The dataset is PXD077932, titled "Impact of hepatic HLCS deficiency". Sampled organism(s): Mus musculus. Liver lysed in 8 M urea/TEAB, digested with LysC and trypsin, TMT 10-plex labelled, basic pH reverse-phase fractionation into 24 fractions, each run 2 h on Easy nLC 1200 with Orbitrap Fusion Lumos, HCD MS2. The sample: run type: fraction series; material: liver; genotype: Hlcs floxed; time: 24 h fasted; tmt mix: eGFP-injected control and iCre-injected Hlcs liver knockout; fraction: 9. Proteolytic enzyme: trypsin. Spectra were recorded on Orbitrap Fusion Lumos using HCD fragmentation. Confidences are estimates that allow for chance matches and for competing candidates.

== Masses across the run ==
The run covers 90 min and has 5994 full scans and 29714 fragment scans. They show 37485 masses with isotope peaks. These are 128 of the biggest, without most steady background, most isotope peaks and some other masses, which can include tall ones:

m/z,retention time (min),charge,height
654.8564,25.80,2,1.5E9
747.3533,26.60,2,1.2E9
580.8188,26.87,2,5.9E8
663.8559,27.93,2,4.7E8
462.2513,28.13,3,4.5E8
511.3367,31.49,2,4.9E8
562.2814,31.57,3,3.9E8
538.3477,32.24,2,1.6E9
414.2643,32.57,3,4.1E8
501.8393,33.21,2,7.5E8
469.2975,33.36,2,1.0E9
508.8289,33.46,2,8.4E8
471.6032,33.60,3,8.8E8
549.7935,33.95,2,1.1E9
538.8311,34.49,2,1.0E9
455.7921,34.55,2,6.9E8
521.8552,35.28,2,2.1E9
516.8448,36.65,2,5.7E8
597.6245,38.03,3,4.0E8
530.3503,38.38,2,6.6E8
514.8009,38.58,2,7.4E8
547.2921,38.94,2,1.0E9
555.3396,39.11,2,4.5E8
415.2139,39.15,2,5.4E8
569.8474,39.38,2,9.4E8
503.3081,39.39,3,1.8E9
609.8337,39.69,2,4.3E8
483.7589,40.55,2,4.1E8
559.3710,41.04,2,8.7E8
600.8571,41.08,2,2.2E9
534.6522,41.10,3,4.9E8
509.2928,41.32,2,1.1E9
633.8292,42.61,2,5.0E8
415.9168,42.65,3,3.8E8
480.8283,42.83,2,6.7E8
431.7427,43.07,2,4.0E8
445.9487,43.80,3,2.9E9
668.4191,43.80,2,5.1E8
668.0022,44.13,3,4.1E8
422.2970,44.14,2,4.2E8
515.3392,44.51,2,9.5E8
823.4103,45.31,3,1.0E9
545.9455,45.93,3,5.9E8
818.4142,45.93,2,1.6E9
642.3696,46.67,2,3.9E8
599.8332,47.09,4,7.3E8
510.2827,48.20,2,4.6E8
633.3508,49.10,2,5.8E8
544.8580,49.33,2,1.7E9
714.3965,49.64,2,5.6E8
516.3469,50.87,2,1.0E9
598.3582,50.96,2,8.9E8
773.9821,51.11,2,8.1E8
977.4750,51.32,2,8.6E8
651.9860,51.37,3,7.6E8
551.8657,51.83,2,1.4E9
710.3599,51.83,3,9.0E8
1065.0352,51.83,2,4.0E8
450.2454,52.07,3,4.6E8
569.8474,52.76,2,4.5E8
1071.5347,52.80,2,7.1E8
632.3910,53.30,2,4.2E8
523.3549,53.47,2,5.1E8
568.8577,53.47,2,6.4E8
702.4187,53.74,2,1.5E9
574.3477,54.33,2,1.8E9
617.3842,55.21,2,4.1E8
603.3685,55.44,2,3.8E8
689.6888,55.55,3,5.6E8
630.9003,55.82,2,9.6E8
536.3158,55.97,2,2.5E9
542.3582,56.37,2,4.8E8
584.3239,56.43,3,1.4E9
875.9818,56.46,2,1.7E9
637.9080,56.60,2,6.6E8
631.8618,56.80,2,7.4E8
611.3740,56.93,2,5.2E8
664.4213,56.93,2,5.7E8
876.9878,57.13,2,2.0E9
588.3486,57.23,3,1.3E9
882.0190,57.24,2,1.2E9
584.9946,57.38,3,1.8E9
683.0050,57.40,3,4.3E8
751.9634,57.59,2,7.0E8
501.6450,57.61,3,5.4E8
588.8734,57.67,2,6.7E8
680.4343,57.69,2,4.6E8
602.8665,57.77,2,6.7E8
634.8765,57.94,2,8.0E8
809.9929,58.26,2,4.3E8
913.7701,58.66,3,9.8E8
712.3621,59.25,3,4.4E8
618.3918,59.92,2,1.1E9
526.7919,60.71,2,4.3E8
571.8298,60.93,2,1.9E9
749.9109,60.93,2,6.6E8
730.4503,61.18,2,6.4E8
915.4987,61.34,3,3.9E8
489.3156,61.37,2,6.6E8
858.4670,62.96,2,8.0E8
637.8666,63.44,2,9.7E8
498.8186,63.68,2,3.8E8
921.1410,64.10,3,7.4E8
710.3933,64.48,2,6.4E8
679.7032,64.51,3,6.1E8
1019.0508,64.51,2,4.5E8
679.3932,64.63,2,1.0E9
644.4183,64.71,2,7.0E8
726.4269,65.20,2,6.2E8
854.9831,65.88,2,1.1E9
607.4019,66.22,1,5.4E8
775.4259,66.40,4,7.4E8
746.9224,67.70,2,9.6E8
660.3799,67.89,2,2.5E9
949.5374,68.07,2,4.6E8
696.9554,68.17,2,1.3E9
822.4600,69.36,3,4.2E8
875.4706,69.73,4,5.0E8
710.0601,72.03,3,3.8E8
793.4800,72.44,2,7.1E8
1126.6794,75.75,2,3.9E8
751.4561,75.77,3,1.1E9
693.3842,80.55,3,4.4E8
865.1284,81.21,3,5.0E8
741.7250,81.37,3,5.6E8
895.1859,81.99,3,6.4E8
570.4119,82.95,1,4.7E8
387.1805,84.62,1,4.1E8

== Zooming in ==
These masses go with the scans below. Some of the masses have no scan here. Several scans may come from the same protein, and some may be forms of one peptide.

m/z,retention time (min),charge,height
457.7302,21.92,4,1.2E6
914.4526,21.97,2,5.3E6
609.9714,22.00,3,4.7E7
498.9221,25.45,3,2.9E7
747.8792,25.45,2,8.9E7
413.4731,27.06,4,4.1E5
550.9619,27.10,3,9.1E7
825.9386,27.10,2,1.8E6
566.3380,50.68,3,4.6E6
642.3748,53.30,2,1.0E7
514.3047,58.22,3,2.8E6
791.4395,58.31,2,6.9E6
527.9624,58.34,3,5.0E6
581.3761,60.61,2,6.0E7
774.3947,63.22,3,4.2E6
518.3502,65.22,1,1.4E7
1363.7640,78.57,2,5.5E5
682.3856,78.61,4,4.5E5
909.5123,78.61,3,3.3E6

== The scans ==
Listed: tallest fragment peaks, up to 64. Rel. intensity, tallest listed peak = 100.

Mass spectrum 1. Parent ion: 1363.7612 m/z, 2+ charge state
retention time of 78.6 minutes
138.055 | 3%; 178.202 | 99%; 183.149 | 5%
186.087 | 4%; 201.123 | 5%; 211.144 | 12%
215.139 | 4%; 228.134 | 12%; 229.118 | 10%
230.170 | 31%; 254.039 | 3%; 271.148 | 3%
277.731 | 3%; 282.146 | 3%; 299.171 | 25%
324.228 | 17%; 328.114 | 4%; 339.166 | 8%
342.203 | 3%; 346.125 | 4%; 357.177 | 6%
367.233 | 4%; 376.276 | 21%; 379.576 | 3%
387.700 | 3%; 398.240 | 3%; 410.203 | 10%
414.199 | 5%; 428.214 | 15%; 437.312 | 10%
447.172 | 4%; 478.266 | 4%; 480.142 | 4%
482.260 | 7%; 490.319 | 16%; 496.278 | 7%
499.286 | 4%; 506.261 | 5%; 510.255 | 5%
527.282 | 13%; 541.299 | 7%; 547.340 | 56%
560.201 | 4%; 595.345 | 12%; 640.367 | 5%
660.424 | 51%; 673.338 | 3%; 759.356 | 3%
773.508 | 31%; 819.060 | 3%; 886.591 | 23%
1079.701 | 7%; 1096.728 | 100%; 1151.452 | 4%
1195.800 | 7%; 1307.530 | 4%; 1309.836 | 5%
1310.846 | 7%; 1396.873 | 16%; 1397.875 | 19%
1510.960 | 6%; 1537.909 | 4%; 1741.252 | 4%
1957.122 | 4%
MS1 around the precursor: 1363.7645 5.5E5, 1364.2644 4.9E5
Sequence: VELNALMTDETISNVPILILGNK[+229.1629] (very high, 99%)
Assigned peaks:
  1096.73 y8+
  547.34 y3+
  660.42 y4+
  230.17 cleaved tag
  773.51 y5+
  299.17 LNA internal
  886.59 y6+
  376.28 y1+
  1397.88 y11+ iso1
  324.23 PIL internal
  490.32 y2+
  1396.87 y11+
  428.21 ELNA internal
  527.28 b5+
  228.13 LN internal
  211.14 PI internal
  229.12 b2+
  437.31 PILI internal
  339.17 ELN-H2O internal
  1195.80 y9+
  1310.85 y10+ iso1
  1079.70 y8-NH3+
  357.18 ELN internal
  640.37 b6+
  510.26 b5-NH3+
  201.12 a2+
  183.15 PI-CO internal
  1309.84 y10+
  215.14 TI internal
  328.11 TDE-H2O internal
  186.09 NA internal
  499.29 a5+
  346.13 TDE internal
  447.17 TDET internal
  342.20 b3+
  398.24 ILGN internal

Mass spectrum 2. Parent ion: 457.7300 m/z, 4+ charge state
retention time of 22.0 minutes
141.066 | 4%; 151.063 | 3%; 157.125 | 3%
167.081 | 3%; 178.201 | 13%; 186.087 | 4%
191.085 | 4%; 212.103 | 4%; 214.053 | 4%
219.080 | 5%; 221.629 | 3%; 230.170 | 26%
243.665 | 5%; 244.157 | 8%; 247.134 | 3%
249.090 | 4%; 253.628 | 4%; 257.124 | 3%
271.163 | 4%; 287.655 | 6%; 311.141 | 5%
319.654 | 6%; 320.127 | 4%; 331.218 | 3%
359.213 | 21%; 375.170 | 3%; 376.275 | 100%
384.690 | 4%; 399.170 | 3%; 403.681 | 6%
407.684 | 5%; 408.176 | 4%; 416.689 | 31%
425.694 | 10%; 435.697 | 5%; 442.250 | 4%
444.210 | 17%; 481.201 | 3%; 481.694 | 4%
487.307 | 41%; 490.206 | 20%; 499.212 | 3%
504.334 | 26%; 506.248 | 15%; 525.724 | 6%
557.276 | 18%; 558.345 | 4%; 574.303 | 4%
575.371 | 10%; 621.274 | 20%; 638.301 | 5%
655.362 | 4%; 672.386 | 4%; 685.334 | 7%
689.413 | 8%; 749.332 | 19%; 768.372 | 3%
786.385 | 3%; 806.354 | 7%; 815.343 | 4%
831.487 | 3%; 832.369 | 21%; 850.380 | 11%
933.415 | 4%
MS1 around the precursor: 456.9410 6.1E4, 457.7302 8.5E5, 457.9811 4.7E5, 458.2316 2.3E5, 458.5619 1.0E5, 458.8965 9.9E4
Sequence: [+229.1629]-EM[+15.9949]DQTM[+15.9949]AANAQK[+229.1629] (very high, 99%)
Assigned peaks:
  376.28 y1+
  487.31 y2-NH3+
  230.17 cleaved tag
  504.33 y2+
  832.37 b5-H2O+
  359.21 b1+
  621.27 b3+
  749.33 b4+
  557.28 b3-CH4SO+
  506.25 b2+
  850.38 b5+
  575.37 y3+
  244.16 y2-NH3++
  689.41 y4+
  685.33 b4-CH4SO+
  219.08 M[+15.9949]A internal
  249.09 TM[+15.9949] internal
  191.09 M[+15.9949]A-CO internal
  558.35 y3-NH3+
  320.13 TM[+15.9949]A internal
  672.39 y4-NH3+
  442.25 b2-CH4SO+
  186.09 AN internal
  933.42 b6-CH4SO+
  257.12 AAN internal
  331.22 a1+
  786.39 b5-CH4SO+
  831.49 y6+

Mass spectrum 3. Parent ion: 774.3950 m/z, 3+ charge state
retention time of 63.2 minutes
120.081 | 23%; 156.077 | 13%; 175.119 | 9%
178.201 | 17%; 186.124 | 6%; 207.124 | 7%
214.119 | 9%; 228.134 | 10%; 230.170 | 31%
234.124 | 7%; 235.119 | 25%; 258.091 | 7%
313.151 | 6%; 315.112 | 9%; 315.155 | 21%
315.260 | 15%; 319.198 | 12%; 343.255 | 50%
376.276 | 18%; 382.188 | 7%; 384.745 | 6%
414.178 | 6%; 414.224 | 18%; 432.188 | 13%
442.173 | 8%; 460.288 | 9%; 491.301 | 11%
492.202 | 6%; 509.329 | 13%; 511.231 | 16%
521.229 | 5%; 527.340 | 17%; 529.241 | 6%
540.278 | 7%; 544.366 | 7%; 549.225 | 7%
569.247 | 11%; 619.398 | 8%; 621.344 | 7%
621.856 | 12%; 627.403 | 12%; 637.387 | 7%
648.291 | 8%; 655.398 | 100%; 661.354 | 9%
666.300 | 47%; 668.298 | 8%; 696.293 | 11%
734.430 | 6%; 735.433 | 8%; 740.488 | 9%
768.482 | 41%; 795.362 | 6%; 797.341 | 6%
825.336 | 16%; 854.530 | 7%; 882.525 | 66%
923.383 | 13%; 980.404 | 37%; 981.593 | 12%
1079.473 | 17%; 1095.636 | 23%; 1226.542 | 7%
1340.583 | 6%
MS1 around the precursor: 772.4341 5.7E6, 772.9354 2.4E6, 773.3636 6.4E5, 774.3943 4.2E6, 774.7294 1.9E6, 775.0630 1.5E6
Sequence: [+229.1629]-IPSQLNVNFVGPC[+57.0215]PHFEH (very high, 99%)
Assigned peaks:
  655.40 b4+
  882.53 b6+
  343.26 b1+
  666.30 y5+
  768.48 b5+
  980.40 y8+
  230.17 cleaved tag
  235.12 PH internal
  1095.64 b8+
  120.08 imm F
  1079.47 y9+
  527.34 b3+
  511.23 PHFE internal
  315.26 a1+
  509.33 b3-H2O+
  156.08 y1+
  432.19 y3+
  923.38 y7+
  627.40 a4+
  981.59 b7+
  569.25 y4+
  228.13 LN internal
  214.12 NV internal
  315.11 GPC[+57.0215] internal
  740.49 a5+
  648.29 y5-H2O+
  854.53 a6+
  207.12 PH-CO internal
  258.09 PC[+57.0215] internal
  637.39 b4-H2O+
  540.28 PSQLN internal
  382.19 PHF internal
  1226.54 y10+
  414.18 y3-H2O+
  186.12 NV-CO internal
  492.20 PC[+57.0215]PH internal
  1340.58 y11+
  313.15 PSQ internal

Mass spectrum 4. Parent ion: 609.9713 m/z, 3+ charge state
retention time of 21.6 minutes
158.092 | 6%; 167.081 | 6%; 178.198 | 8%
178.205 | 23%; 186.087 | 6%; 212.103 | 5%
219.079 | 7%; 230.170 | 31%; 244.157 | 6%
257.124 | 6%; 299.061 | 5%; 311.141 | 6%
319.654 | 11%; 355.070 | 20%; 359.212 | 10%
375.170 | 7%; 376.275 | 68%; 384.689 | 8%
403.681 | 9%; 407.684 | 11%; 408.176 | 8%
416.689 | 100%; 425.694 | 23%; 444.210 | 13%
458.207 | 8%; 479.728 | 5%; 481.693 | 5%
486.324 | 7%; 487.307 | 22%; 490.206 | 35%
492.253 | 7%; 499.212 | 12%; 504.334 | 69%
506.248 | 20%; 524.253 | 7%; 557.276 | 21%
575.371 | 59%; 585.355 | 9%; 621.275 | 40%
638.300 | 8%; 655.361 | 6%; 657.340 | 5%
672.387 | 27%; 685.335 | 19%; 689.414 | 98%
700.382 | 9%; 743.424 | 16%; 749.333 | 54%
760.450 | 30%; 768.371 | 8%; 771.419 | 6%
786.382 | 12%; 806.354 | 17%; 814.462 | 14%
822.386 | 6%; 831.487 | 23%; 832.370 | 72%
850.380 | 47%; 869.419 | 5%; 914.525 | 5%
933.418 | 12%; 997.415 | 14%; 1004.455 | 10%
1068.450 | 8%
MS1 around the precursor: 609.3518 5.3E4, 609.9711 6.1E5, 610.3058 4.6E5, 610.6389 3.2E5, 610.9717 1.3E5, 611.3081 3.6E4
Same neutral mass as scan 2, in a different charge state and at about the same time. Recurring here: scan 2's b3+, b4+, b5+, y1+, y2+, y3+, y4+ and y6+.
Sequence: [+229.1629]-EM[+15.9949]DQTM[+15.9949]AANAQK[+229.1629] (very high, 99%)
Assigned peaks:
  689.41 y4+
  832.37 b5-H2O+
  504.33 y2+
  376.28 y1+
  575.37 y3+
  749.33 b4+
  850.38 b5+
  621.28 b3+
  230.17 cleaved tag
  760.45 y5+
  672.39 y4-NH3+
  831.49 y6+
  487.31 y2-NH3+
  557.28 b3-CH4SO+
  506.25 b2+
  685.34 b4-CH4SO+
  743.42 y5-NH3+
  997.42 b6+
  814.46 y6-NH3+
  786.38 b5-CH4SO+
  933.42 b6-CH4SO+
  359.21 b1+
  1004.46 b7-CH4SO+
  1068.45 b7+
  219.08 M[+15.9949]A internal
  486.32 y2-H2O+
  244.16 y2-NH3++
  257.12 AAN internal
  158.09 AN-CO internal
  186.09 AN internal
  822.39 a5+
  914.53 y7-CH4SO+

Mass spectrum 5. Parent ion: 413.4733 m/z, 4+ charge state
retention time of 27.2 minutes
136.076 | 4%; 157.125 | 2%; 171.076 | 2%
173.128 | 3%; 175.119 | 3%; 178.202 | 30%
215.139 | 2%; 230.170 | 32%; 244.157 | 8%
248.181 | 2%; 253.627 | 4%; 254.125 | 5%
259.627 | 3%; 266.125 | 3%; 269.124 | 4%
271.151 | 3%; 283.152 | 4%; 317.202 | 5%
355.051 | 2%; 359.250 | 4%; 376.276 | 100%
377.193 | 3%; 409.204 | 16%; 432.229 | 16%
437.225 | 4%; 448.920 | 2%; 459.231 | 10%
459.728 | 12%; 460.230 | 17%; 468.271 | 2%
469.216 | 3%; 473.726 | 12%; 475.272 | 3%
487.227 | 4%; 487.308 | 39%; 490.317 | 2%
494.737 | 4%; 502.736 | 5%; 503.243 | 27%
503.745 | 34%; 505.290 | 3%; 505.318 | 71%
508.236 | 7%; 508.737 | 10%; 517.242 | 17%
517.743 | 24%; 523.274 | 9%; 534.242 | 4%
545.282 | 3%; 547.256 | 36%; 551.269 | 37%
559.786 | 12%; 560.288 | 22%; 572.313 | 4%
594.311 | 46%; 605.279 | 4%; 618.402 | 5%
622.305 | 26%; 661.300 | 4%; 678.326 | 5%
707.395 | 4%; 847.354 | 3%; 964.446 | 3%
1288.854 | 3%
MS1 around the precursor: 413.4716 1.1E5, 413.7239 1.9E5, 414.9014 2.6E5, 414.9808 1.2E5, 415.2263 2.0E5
Sequence: [+229.1629]-SDDNRESLEK[+229.1629] (very high, 99%)
Assigned peaks:
  376.28 y1+
  505.32 y2+
  487.31 y2-H2O+
  547.26 b3+
  230.17 cleaved tag
  517.24 b7++
  432.23 b2+
  409.20 b5++
  473.73 b6++
  244.16 y2-H2O++
  508.24 b7-H2O++
  618.40 y3+
  317.20 b1+
  487.23 NRES internal
  661.30 b4+
  359.25 y1-NH3+
  271.15 NR internal

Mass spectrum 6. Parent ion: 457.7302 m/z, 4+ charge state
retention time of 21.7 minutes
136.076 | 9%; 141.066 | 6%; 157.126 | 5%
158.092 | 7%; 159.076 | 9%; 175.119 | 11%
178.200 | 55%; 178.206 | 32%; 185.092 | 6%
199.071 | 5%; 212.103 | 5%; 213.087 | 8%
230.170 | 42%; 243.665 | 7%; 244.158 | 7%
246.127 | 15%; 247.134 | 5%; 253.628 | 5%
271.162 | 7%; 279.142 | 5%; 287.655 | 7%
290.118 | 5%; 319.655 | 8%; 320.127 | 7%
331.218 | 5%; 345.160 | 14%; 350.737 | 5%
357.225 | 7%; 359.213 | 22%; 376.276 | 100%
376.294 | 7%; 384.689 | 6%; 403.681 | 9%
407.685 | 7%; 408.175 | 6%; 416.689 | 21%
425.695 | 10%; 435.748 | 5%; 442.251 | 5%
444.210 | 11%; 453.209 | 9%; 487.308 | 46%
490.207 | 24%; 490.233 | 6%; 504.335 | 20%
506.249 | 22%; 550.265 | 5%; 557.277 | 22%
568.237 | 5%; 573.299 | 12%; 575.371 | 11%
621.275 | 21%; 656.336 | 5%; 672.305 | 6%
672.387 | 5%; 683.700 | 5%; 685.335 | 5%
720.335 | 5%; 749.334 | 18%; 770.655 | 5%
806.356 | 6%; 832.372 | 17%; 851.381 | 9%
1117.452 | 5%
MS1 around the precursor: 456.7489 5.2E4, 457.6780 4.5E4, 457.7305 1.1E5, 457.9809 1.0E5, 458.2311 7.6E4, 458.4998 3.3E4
The same neutral mass as scan 4, at another charge and at about the same time. The peaks in common include scan 4's b1+, b2+, b3+, b4+, y1+, y2+ and y3+.
Sequence: [+229.1629]-EM[+15.9949]DQTM[+15.9949]AANAQK[+229.1629] (very high, 99%)
Assigned peaks:
  376.28 y1+
  487.31 y2-NH3+
  230.17 cleaved tag
  506.25 b2+
  359.21 b1+
  557.28 b3-CH4SO+
  621.28 b3+
  504.34 y2+
  749.33 b4+
  832.37 b5-H2O+
  575.37 y3+
  320.13 TM[+15.9949]A internal
  244.16 y2-NH3++
  685.34 b4-CH4SO+
  290.12 M[+15.9949]AA internal
  331.22 a1+
  672.39 y4-NH3+
  442.25 b2-CH4SO+

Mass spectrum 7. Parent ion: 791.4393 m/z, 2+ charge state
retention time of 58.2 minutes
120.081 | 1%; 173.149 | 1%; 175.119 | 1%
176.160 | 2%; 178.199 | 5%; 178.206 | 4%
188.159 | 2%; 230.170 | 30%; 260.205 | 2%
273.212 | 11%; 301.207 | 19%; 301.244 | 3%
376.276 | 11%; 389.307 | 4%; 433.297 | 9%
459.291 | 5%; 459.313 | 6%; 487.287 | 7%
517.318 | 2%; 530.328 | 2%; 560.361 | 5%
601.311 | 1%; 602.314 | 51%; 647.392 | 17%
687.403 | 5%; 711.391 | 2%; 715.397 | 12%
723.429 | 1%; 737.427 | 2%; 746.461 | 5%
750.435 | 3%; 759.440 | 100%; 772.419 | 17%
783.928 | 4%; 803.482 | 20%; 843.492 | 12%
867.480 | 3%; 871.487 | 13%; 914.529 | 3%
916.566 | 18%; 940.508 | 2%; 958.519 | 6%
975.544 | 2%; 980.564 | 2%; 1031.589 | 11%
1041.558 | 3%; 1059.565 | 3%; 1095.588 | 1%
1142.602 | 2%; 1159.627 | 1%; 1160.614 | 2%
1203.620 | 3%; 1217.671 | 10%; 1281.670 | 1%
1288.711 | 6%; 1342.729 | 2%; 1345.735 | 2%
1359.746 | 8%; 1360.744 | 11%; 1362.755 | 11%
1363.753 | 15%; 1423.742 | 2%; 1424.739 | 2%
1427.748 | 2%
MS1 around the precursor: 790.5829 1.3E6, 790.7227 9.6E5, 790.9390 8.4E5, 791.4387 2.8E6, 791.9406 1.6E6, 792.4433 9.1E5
Sequence: [+229.1629]-AWDIGVSTM[+15.9949]K[+229.1629] (very high, 99%)
Assigned peaks:
  759.44 prec-CH4SO++
  602.31 b3+
  230.17 cleaved tag
  803.48 y6-CH4SO+
  301.21 b1+
  916.57 y7-CH4SO+
  647.39 y4-CH4SO+
  772.42 b5+
  871.49 b6+
  715.40 b4+
  843.49 a6+
  273.21 a1+
  376.28 y1+
  1031.59 y8-CH4SO+
  1217.67 y9-CH4SO+
  487.29 b2+
  958.52 b7+
  459.31 y2-CH4SO+
  560.36 y3-CH4SO+
  687.40 a4+
  459.29 a2+
  746.46 y5-CH4SO+
  1041.56 b8-H2O+
  1059.57 b8+
  867.48 y6+
  711.39 y4+
  940.51 b7-H2O+
  980.56 y7+
  1142.60 b9-CH4SO+
  1281.67 y9+
  1095.59 y8+

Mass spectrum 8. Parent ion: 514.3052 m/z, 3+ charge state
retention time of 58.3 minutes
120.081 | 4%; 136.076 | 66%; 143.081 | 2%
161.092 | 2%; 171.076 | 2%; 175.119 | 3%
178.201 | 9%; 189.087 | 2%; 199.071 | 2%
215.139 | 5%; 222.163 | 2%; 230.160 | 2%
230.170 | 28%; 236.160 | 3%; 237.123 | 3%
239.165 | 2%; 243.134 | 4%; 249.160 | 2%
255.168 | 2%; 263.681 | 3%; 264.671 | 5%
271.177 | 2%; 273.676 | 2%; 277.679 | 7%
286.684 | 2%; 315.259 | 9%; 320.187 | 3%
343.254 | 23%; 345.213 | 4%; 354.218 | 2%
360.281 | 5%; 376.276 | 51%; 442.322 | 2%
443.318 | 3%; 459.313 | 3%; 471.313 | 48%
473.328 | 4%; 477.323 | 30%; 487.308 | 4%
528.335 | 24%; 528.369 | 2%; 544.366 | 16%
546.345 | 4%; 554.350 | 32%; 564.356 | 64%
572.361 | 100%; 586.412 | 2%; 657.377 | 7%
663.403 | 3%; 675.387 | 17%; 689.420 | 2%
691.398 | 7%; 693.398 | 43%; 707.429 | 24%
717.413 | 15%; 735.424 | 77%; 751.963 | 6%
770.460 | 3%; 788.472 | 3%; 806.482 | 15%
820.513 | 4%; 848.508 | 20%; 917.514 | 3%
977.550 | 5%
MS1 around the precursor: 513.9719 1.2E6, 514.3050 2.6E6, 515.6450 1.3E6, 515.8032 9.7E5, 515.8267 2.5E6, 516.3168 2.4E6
Sequence: [+229.1629]-IQTYLESTK[+229.1629] (very high, 99%)
Assigned peaks:
  572.36 b3+
  735.42 b4+
  136.08 imm Y
  564.36 y3+
  376.28 y1+
  471.31 b2+
  693.40 y4+
  554.35 b3-H2O+
  477.32 y2+
  230.17 cleaved tag
  707.43 a4+
  343.25 b1+
  848.51 b5+
  675.39 y4-H2O+
  544.37 a3+
  717.41 b4-H2O+
  806.48 y5+
  315.26 a1+
  977.55 b6+
  215.14 LE-CO internal
  820.51 a5+
  546.35 y3-H2O+
  243.13 LE internal
  459.31 y2-H2O+
  788.47 y5-H2O+
  443.32 a2+
  189.09 ST internal
  239.17 y2++
  171.08 ST-H2O internal
  161.09 ST-CO internal
  230.16 y2-H2O++
  273.68 y3-H2O++

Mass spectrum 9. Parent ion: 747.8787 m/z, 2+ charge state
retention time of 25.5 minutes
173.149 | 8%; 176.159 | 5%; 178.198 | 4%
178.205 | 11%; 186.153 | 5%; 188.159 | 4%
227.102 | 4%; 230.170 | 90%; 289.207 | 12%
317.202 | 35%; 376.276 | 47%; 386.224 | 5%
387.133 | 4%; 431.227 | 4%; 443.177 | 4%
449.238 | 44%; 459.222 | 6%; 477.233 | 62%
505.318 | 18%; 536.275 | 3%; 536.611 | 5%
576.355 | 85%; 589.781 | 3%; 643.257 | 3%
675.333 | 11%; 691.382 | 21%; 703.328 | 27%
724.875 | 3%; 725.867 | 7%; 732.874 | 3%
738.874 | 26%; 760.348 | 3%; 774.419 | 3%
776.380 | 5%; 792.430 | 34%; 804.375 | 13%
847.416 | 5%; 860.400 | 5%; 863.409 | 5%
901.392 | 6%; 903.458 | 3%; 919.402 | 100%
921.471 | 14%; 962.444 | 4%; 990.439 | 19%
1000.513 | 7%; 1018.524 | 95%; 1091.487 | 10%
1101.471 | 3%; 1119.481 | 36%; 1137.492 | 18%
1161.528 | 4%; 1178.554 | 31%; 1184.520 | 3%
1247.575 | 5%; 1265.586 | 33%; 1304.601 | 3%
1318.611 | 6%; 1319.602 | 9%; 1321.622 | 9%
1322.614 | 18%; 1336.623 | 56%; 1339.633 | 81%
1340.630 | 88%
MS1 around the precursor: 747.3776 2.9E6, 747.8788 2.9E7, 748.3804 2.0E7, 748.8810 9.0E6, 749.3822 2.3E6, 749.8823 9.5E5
Sequence: [+229.1629]-SC[+57.0215]PETDAEK[+229.1629] (very high, 99%)
Assigned peaks:
  919.40 b6+
  1018.52 y7+
  230.17 cleaved tag
  576.36 y3+
  477.23 b2+
  376.28 y1+
  449.24 a2+
  1119.48 b8+
  317.20 b1+
  792.43 y5+
  1178.55 y8+
  703.33 b4+
  738.87 prec-H2O++
  691.38 y4+
  990.44 b7+
  505.32 y2+
  921.47 y6+
  804.38 b5+
  289.21 a1+
  675.33 a4+
  1091.49 a8+
  1000.51 y7-H2O+
  901.39 b6-H2O+
  459.22 b2-H2O+
  776.38 a5+
  443.18 PETD internal
  387.13 C[+57.0215]PE internal
  962.44 a7+
  227.10 PE internal
  1161.53 y8-NH3+
  903.46 y6-H2O+
  589.78 y8++
  774.42 y5-H2O+
  643.26 PETDAE internal
  1101.47 b8-H2O+

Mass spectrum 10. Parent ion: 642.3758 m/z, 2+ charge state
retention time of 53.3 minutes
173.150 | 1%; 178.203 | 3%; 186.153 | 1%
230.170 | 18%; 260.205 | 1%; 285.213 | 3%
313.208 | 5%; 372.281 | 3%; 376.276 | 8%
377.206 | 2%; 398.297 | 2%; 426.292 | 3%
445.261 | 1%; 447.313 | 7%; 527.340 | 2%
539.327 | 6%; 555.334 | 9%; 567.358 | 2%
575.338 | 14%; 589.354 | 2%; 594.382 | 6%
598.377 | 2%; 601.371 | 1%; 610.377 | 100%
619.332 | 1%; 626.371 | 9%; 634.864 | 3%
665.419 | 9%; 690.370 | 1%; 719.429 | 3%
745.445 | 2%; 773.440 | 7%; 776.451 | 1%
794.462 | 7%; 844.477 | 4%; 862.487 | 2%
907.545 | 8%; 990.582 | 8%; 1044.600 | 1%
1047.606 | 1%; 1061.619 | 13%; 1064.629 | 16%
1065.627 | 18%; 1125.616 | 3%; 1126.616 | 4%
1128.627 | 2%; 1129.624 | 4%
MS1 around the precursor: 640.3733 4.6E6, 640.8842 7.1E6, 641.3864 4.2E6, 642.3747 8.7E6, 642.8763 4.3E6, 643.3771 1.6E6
Sequence: [+229.1629]-M[+15.9949]LEAFAK[+229.1629] (very high, 99%)
Assigned peaks:
  610.38 prec-CH4SO++
  230.17 cleaved tag
  555.33 b3-CH4SO+
  665.42 y4+
  626.37 b4-CH4SO+
  376.28 y1+
  907.55 y6+
  773.44 b5-CH4SO+
  447.31 y2+
  794.46 y5+
  594.38 y3+
  844.48 b6-CH4SO+
  426.29 b2-CH4SO+
  377.21 b1+
  619.33 b3+
  690.37 b4+
  776.45 y5-H2O+

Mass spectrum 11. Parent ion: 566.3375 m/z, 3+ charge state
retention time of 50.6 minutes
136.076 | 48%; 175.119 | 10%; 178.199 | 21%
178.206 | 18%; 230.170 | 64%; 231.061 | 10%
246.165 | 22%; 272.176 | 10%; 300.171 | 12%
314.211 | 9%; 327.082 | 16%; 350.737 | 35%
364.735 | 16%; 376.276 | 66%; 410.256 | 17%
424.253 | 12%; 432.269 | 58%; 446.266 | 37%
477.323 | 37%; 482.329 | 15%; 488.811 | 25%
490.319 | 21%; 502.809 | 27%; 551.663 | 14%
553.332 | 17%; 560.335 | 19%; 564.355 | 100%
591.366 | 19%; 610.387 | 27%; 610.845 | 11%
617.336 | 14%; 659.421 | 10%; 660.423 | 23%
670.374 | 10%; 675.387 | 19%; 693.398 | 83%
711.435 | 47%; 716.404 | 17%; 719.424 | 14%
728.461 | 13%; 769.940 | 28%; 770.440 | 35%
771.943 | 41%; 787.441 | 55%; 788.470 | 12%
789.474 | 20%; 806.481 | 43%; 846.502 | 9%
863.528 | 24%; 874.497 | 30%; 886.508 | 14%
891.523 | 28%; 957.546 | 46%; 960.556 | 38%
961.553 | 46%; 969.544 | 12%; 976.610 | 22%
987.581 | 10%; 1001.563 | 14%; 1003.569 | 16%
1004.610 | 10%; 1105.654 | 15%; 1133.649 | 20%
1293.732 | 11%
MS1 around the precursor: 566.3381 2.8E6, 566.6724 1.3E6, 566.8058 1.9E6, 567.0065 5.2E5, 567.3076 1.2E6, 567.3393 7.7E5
Against scan 8, this peptide measures about 156.10 Da heavier. The peaks in common include scan 8's y1+, y2+, y3+, y4+ and y5+. Shifted by that mass: that scan's b3+ to 728.46 (b4+ here), b4+ to 891.52 (b5+ here), b5+ to 1004.61 (b6+ here), b6+ to 1133.65 (b7+ here).
Sequence: [+229.1629]-RIQTYLESTK[+229.1629] (very high, 99%)
Assigned peaks:
  564.36 y3+
  693.40 y4+
  376.28 y1+
  230.17 cleaved tag
  136.08 imm Y
  711.44 b4-NH3+
  806.48 y5+
  477.32 y2+
  446.27 b5++
  874.50 b5-NH3+
  891.52 b5+
  610.39 b3-NH3+
  502.81 b6++
  863.53 a5+
  976.61 a6+
  1133.65 b7+
  560.34 prec-H2O+++
  675.39 y4-H2O+
  364.74 b4++
  1105.65 a7+
  482.33 b2-NH3+
  728.46 b4+
  788.47 y5-H2O+
  969.54 y6+
  1293.73 y9-H2O+
  610.85 b8++
  987.58 b6-NH3+
  1004.61 b6+
  314.21 b3++

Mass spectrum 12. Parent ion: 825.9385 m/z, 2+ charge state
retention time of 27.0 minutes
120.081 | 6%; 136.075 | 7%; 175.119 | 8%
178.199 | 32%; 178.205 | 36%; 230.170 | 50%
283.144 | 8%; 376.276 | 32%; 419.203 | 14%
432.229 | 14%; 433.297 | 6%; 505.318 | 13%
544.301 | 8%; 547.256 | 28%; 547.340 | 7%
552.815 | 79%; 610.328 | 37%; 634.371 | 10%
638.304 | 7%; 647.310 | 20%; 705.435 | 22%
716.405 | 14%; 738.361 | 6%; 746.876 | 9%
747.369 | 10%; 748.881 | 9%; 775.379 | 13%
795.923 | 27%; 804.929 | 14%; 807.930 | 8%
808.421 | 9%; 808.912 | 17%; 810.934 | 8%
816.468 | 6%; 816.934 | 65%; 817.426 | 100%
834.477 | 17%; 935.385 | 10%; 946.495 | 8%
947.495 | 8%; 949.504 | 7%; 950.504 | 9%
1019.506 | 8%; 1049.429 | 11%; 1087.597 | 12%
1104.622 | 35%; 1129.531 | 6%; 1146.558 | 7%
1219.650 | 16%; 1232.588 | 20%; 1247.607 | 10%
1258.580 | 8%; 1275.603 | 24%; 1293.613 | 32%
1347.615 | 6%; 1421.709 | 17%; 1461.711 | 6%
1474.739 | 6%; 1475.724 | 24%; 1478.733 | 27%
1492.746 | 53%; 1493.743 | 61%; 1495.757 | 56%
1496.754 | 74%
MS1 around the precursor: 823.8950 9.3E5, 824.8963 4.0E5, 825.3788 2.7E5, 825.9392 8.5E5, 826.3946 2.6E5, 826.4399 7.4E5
The same neutral mass as scan 5, in a different charge state and at about the same time. Shared peaks include scan 5's b2+, b3+, y1+ and y2+.
Sequence: [+229.1629]-SDDNRESLEK[+229.1629] (very high, 99%)
Assigned peaks:
  817.43 prec-NH3++
  552.82 y7++
  816.93 prec-H2O++
  230.17 cleaved tag
  610.33 y8++
  1104.62 y7+
  376.28 y1+
  547.26 b3+
  1275.60 b9+
  705.44 y4+
  834.48 y5+
  1219.65 y8+
  432.23 b2+
  505.32 y2+
  1087.60 y7-NH3+
  1247.61 a9+
  1258.58 b9-NH3+
  544.30 y7-NH3++
  1146.56 b8+
  638.30 b9++
  816.47 y5-H2O+
  1129.53 b8-NH3+

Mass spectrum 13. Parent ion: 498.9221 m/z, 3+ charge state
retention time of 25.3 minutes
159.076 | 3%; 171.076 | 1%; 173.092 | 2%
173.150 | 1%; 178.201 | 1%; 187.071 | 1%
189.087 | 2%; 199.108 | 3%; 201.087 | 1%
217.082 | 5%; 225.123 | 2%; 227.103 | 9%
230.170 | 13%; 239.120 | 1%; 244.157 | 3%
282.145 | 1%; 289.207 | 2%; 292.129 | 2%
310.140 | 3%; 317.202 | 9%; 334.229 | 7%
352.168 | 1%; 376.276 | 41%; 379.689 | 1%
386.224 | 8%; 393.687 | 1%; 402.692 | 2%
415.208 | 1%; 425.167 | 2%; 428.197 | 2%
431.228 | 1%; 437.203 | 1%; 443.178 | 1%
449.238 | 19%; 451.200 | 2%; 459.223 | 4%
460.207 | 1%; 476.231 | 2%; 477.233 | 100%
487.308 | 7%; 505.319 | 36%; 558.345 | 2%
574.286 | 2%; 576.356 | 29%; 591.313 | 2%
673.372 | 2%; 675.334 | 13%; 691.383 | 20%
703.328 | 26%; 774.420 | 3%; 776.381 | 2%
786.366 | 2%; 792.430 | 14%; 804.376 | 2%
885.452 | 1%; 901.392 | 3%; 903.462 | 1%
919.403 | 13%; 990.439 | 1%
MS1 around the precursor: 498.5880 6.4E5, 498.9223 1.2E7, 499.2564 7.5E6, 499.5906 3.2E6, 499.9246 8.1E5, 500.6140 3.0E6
Same neutral mass as scan 9, at another charge and at about the same time. Shared peaks include scan 9's b5+, b6+, b7+, y1+, y2+, y3+, y4+ and y5+.
Sequence: [+229.1629]-SC[+57.0215]PETDAEK[+229.1629] (very high, 99%)
Assigned peaks:
  477.23 b2+
  376.28 y1+
  505.32 y2+
  576.36 y3+
  703.33 b4+
  691.38 y4+
  449.24 a2+
  792.43 y5+
  919.40 b6+
  230.17 cleaved tag
  675.33 a4+
  317.20 b1+
  227.10 PE internal
  487.31 y2-H2O+
  217.08 TD internal
  459.22 b2-H2O+
  159.08 DA-CO internal
  901.39 b6-H2O+
  199.11 PE-CO internal
  244.16 y2-H2O++
  774.42 y5-H2O+
  673.37 y4-H2O+
  776.38 a5+
  804.38 b5+
  786.37 b5-H2O+
  558.35 y3-H2O+
  574.29 b3+
  289.21 a1+
  173.09 AE-CO internal
  189.09 TD-CO internal
  903.46 y6-H2O+
  443.18 PETD internal
  201.09 AE internal
  187.07 DA internal
  990.44 b7+

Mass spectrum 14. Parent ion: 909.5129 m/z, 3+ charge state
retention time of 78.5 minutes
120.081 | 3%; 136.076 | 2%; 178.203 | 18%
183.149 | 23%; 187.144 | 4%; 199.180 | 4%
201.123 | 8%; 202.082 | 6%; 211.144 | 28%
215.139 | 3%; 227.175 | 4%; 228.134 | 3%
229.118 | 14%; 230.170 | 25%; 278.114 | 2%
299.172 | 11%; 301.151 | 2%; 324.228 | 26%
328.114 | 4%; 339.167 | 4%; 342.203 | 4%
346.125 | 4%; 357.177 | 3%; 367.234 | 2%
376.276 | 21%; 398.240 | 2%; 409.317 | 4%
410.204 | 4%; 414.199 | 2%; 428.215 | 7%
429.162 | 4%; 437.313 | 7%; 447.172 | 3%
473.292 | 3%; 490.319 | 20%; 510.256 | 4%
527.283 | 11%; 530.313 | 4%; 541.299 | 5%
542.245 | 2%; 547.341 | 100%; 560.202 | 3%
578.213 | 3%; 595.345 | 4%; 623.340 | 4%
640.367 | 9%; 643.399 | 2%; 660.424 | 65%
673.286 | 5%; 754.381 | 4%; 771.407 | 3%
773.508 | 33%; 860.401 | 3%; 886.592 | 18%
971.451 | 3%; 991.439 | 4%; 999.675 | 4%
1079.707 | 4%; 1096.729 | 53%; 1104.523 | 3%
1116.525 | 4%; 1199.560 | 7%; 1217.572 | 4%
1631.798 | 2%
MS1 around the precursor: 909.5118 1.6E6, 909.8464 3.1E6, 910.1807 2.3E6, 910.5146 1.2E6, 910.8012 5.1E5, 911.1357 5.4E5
Same neutral mass as scan 1, in a different charge state and at about the same time. Shared peaks include that scan's b6+, y1+, y2+, y3+, y4+, y5+, y6+ and y8+.
Sequence: VELNALMTDETISNVPILILGNK[+229.1629] (very high, 99%)
Assigned peaks:
  547.34 y3+
  660.42 y4+
  1096.73 y8+
  773.51 y5+
  211.14 PI internal
  324.23 PIL internal
  230.17 cleaved tag
  183.15 PI-CO internal
  376.28 y1+
  490.32 y2+
  886.59 y6+
  229.12 b2+
  527.28 b5+
  299.17 LNA internal
  640.37 b6+
  201.12 a2+
  428.22 ELNA internal
  1199.56 b11-H2O+
  437.31 PILI internal
  202.08 SN internal
  999.68 y7+
  199.18 IL-CO internal
  342.20 b3+
  623.34 b6-NH3+
  187.14 TI-CO internal
  1079.71 y8-NH3+
  328.11 TDE-H2O internal
  510.26 b5-NH3+
  530.31 y3-NH3+
  346.13 TDE internal
  339.17 ELN-H2O internal
  754.38 b7-NH3+
  1116.53 b10+
  227.18 IL internal
  1217.57 b11+
  215.14 TI internal
  771.41 b7+
  228.13 LN internal
  473.29 y2-NH3+
  357.18 ELN internal
  447.17 TDET internal
  398.24 ILGN internal
  301.15 SNV internal
  643.40 y4-NH3+

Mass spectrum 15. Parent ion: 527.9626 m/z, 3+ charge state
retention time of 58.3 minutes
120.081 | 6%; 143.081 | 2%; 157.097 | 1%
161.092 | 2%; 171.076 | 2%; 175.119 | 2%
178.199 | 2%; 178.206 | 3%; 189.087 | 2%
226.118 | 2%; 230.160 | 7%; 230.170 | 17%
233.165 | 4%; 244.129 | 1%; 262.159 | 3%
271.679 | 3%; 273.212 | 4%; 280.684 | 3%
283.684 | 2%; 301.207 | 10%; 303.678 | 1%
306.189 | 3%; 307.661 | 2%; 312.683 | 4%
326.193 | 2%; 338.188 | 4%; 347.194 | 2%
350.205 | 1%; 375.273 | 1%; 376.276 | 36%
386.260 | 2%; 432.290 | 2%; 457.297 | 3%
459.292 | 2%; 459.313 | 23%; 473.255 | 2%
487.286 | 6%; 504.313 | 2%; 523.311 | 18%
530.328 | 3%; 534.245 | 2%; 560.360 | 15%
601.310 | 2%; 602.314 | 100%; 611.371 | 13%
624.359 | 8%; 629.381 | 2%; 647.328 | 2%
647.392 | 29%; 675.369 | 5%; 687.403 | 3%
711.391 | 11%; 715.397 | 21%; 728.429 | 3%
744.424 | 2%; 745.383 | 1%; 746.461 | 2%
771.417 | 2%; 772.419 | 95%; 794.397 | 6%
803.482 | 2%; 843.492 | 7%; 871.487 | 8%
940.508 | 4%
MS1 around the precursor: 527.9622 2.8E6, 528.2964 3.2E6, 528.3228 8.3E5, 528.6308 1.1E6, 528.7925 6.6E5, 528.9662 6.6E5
Same neutral mass as scan 7, at another charge and at about the same time. Shared peaks include that scan's b1+, b2+, b3+, b4+, b5+, b6+, y1+ and y4+.
Sequence: [+229.1629]-AWDIGVSTM[+15.9949]K[+229.1629] (very high, 99%)
Assigned peaks:
  602.31 b3+
  772.42 b5+
  376.28 y1+
  647.39 y4-CH4SO+
  459.31 y2-CH4SO+
  715.40 b4+
  523.31 y2+
  230.17 cleaved tag
  560.36 y3-CH4SO+
  711.39 y4+
  301.21 b1+
  624.36 y3+
  871.49 b6+
  230.16 y2-CH4SO++
  843.49 a6+
  487.29 b2+
  312.68 y3++
  940.51 b7-H2O+
  273.21 a1+
  280.68 y3-CH4SO++
  262.16 y2++
  687.40 a4+
  744.42 a5+
  161.09 ST-CO internal
  803.48 y6-CH4SO+
  459.29 a2+
  347.19 y4-H2O++
  189.09 ST internal
  746.46 y5-CH4SO+
  226.12 GVS-H2O internal
  171.08 ST-H2O internal
  157.10 GV internal
  303.68 y3-H2O++
  244.13 GVS internal

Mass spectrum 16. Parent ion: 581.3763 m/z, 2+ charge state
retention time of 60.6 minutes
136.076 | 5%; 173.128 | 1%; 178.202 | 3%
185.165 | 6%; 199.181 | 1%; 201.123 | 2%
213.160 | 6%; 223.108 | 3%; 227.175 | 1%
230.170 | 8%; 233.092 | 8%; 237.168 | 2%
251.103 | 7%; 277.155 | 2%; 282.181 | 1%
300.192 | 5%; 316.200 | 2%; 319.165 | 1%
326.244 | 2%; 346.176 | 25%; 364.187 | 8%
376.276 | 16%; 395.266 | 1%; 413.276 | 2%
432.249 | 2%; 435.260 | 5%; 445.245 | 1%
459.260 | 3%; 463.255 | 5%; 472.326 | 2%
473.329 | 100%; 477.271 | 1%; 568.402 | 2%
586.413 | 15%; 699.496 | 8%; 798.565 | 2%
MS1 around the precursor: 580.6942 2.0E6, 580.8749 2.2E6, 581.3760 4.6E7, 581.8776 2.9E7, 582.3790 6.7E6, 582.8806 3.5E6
Sequence: YSLVIIPK[+229.1629] (very high, 99%)
Assigned peaks:
  473.33 y2+
  346.18 b3-H2O+
  376.28 y1+
  586.41 y3+
  699.50 y4+
  230.17 cleaved tag
  233.09 b2-H2O+
  364.19 b3+
  251.10 b2+
  185.17 LV-CO internal
  213.16 LV internal
  300.19 SLV internal
  136.08 imm Y
  435.26 a4+
  463.26 b4+
  223.11 a2+
  201.12 SL internal
  798.57 y5+
  413.28 SLVI internal
  326.24 LVI internal
  568.40 y3-H2O+
  199.18 II-CO internal
  445.25 b4-H2O+
  282.18 SLV-H2O internal
  173.13 SL-CO internal
  227.18 II internal

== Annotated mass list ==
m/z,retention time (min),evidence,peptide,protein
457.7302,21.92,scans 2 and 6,[+229.1629]-EM[+15.9949]DQTM[+15.9949]AANAQK[+229.1629],Cmpk1
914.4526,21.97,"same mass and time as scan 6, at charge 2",[+229.1629]-EM[+15.9949]DQTM[+15.9949]AANAQK[+229.1629],Cmpk1
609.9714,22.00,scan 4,[+229.1629]-EM[+15.9949]DQTM[+15.9949]AANAQK[+229.1629],Cmpk1
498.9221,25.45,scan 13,[+229.1629]-SC[+57.0215]PETDAEK[+229.1629],Crot
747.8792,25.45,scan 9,[+229.1629]-SC[+57.0215]PETDAEK[+229.1629],Crot
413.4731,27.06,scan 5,[+229.1629]-SDDNRESLEK[+229.1629],Cmpk1
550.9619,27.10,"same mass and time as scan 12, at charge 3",[+229.1629]-SDDNRESLEK[+229.1629],Cmpk1
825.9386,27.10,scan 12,[+229.1629]-SDDNRESLEK[+229.1629],Cmpk1
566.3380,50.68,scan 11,[+229.1629]-RIQTYLESTK[+229.1629],Cmpk1
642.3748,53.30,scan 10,[+229.1629]-M[+15.9949]LEAFAK[+229.1629],Crot
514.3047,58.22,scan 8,[+229.1629]-IQTYLESTK[+229.1629],Cmpk1
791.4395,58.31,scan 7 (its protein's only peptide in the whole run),[+229.1629]-AWDIGVSTM[+15.9949]K[+229.1629],Fkbp5 (rests on one peptide)
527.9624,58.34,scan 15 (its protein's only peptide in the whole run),[+229.1629]-AWDIGVSTM[+15.9949]K[+229.1629],Fkbp5 (rests on one peptide)
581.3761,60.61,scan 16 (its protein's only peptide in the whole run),YSLVIIPK[+229.1629],Mpc2 (rests on one peptide)
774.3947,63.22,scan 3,[+229.1629]-IPSQLNVNFVGPC[+57.0215]PHFEH,Crot
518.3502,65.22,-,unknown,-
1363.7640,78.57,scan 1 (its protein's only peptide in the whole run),VELNALMTDETISNVPILILGNK[+229.1629],Sar1a (rests on one peptide)
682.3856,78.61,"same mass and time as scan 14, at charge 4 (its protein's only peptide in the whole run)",VELNALMTDETISNVPILILGNK[+229.1629],Sar1a (rests on one peptide)
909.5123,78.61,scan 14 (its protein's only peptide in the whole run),VELNALMTDETISNVPILILGNK[+229.1629],Sar1a (rests on one peptide)

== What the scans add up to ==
- Scans 2, 4, 5, 6, 8, 11 and 12: 4 peptides of UMP-CMP kinase (Cmpk1, Q9DBP5). These scans cover residues 75-86 and 141-160 of its 196 residues.
- Scans 3, 9, 10 and 13: 3 peptides of Peroxisomal carnitine O-octanoyltransferase (Crot, Q9DC50). These scans cover residues 95-112, 483-489 and 583-591 of its 612 residues.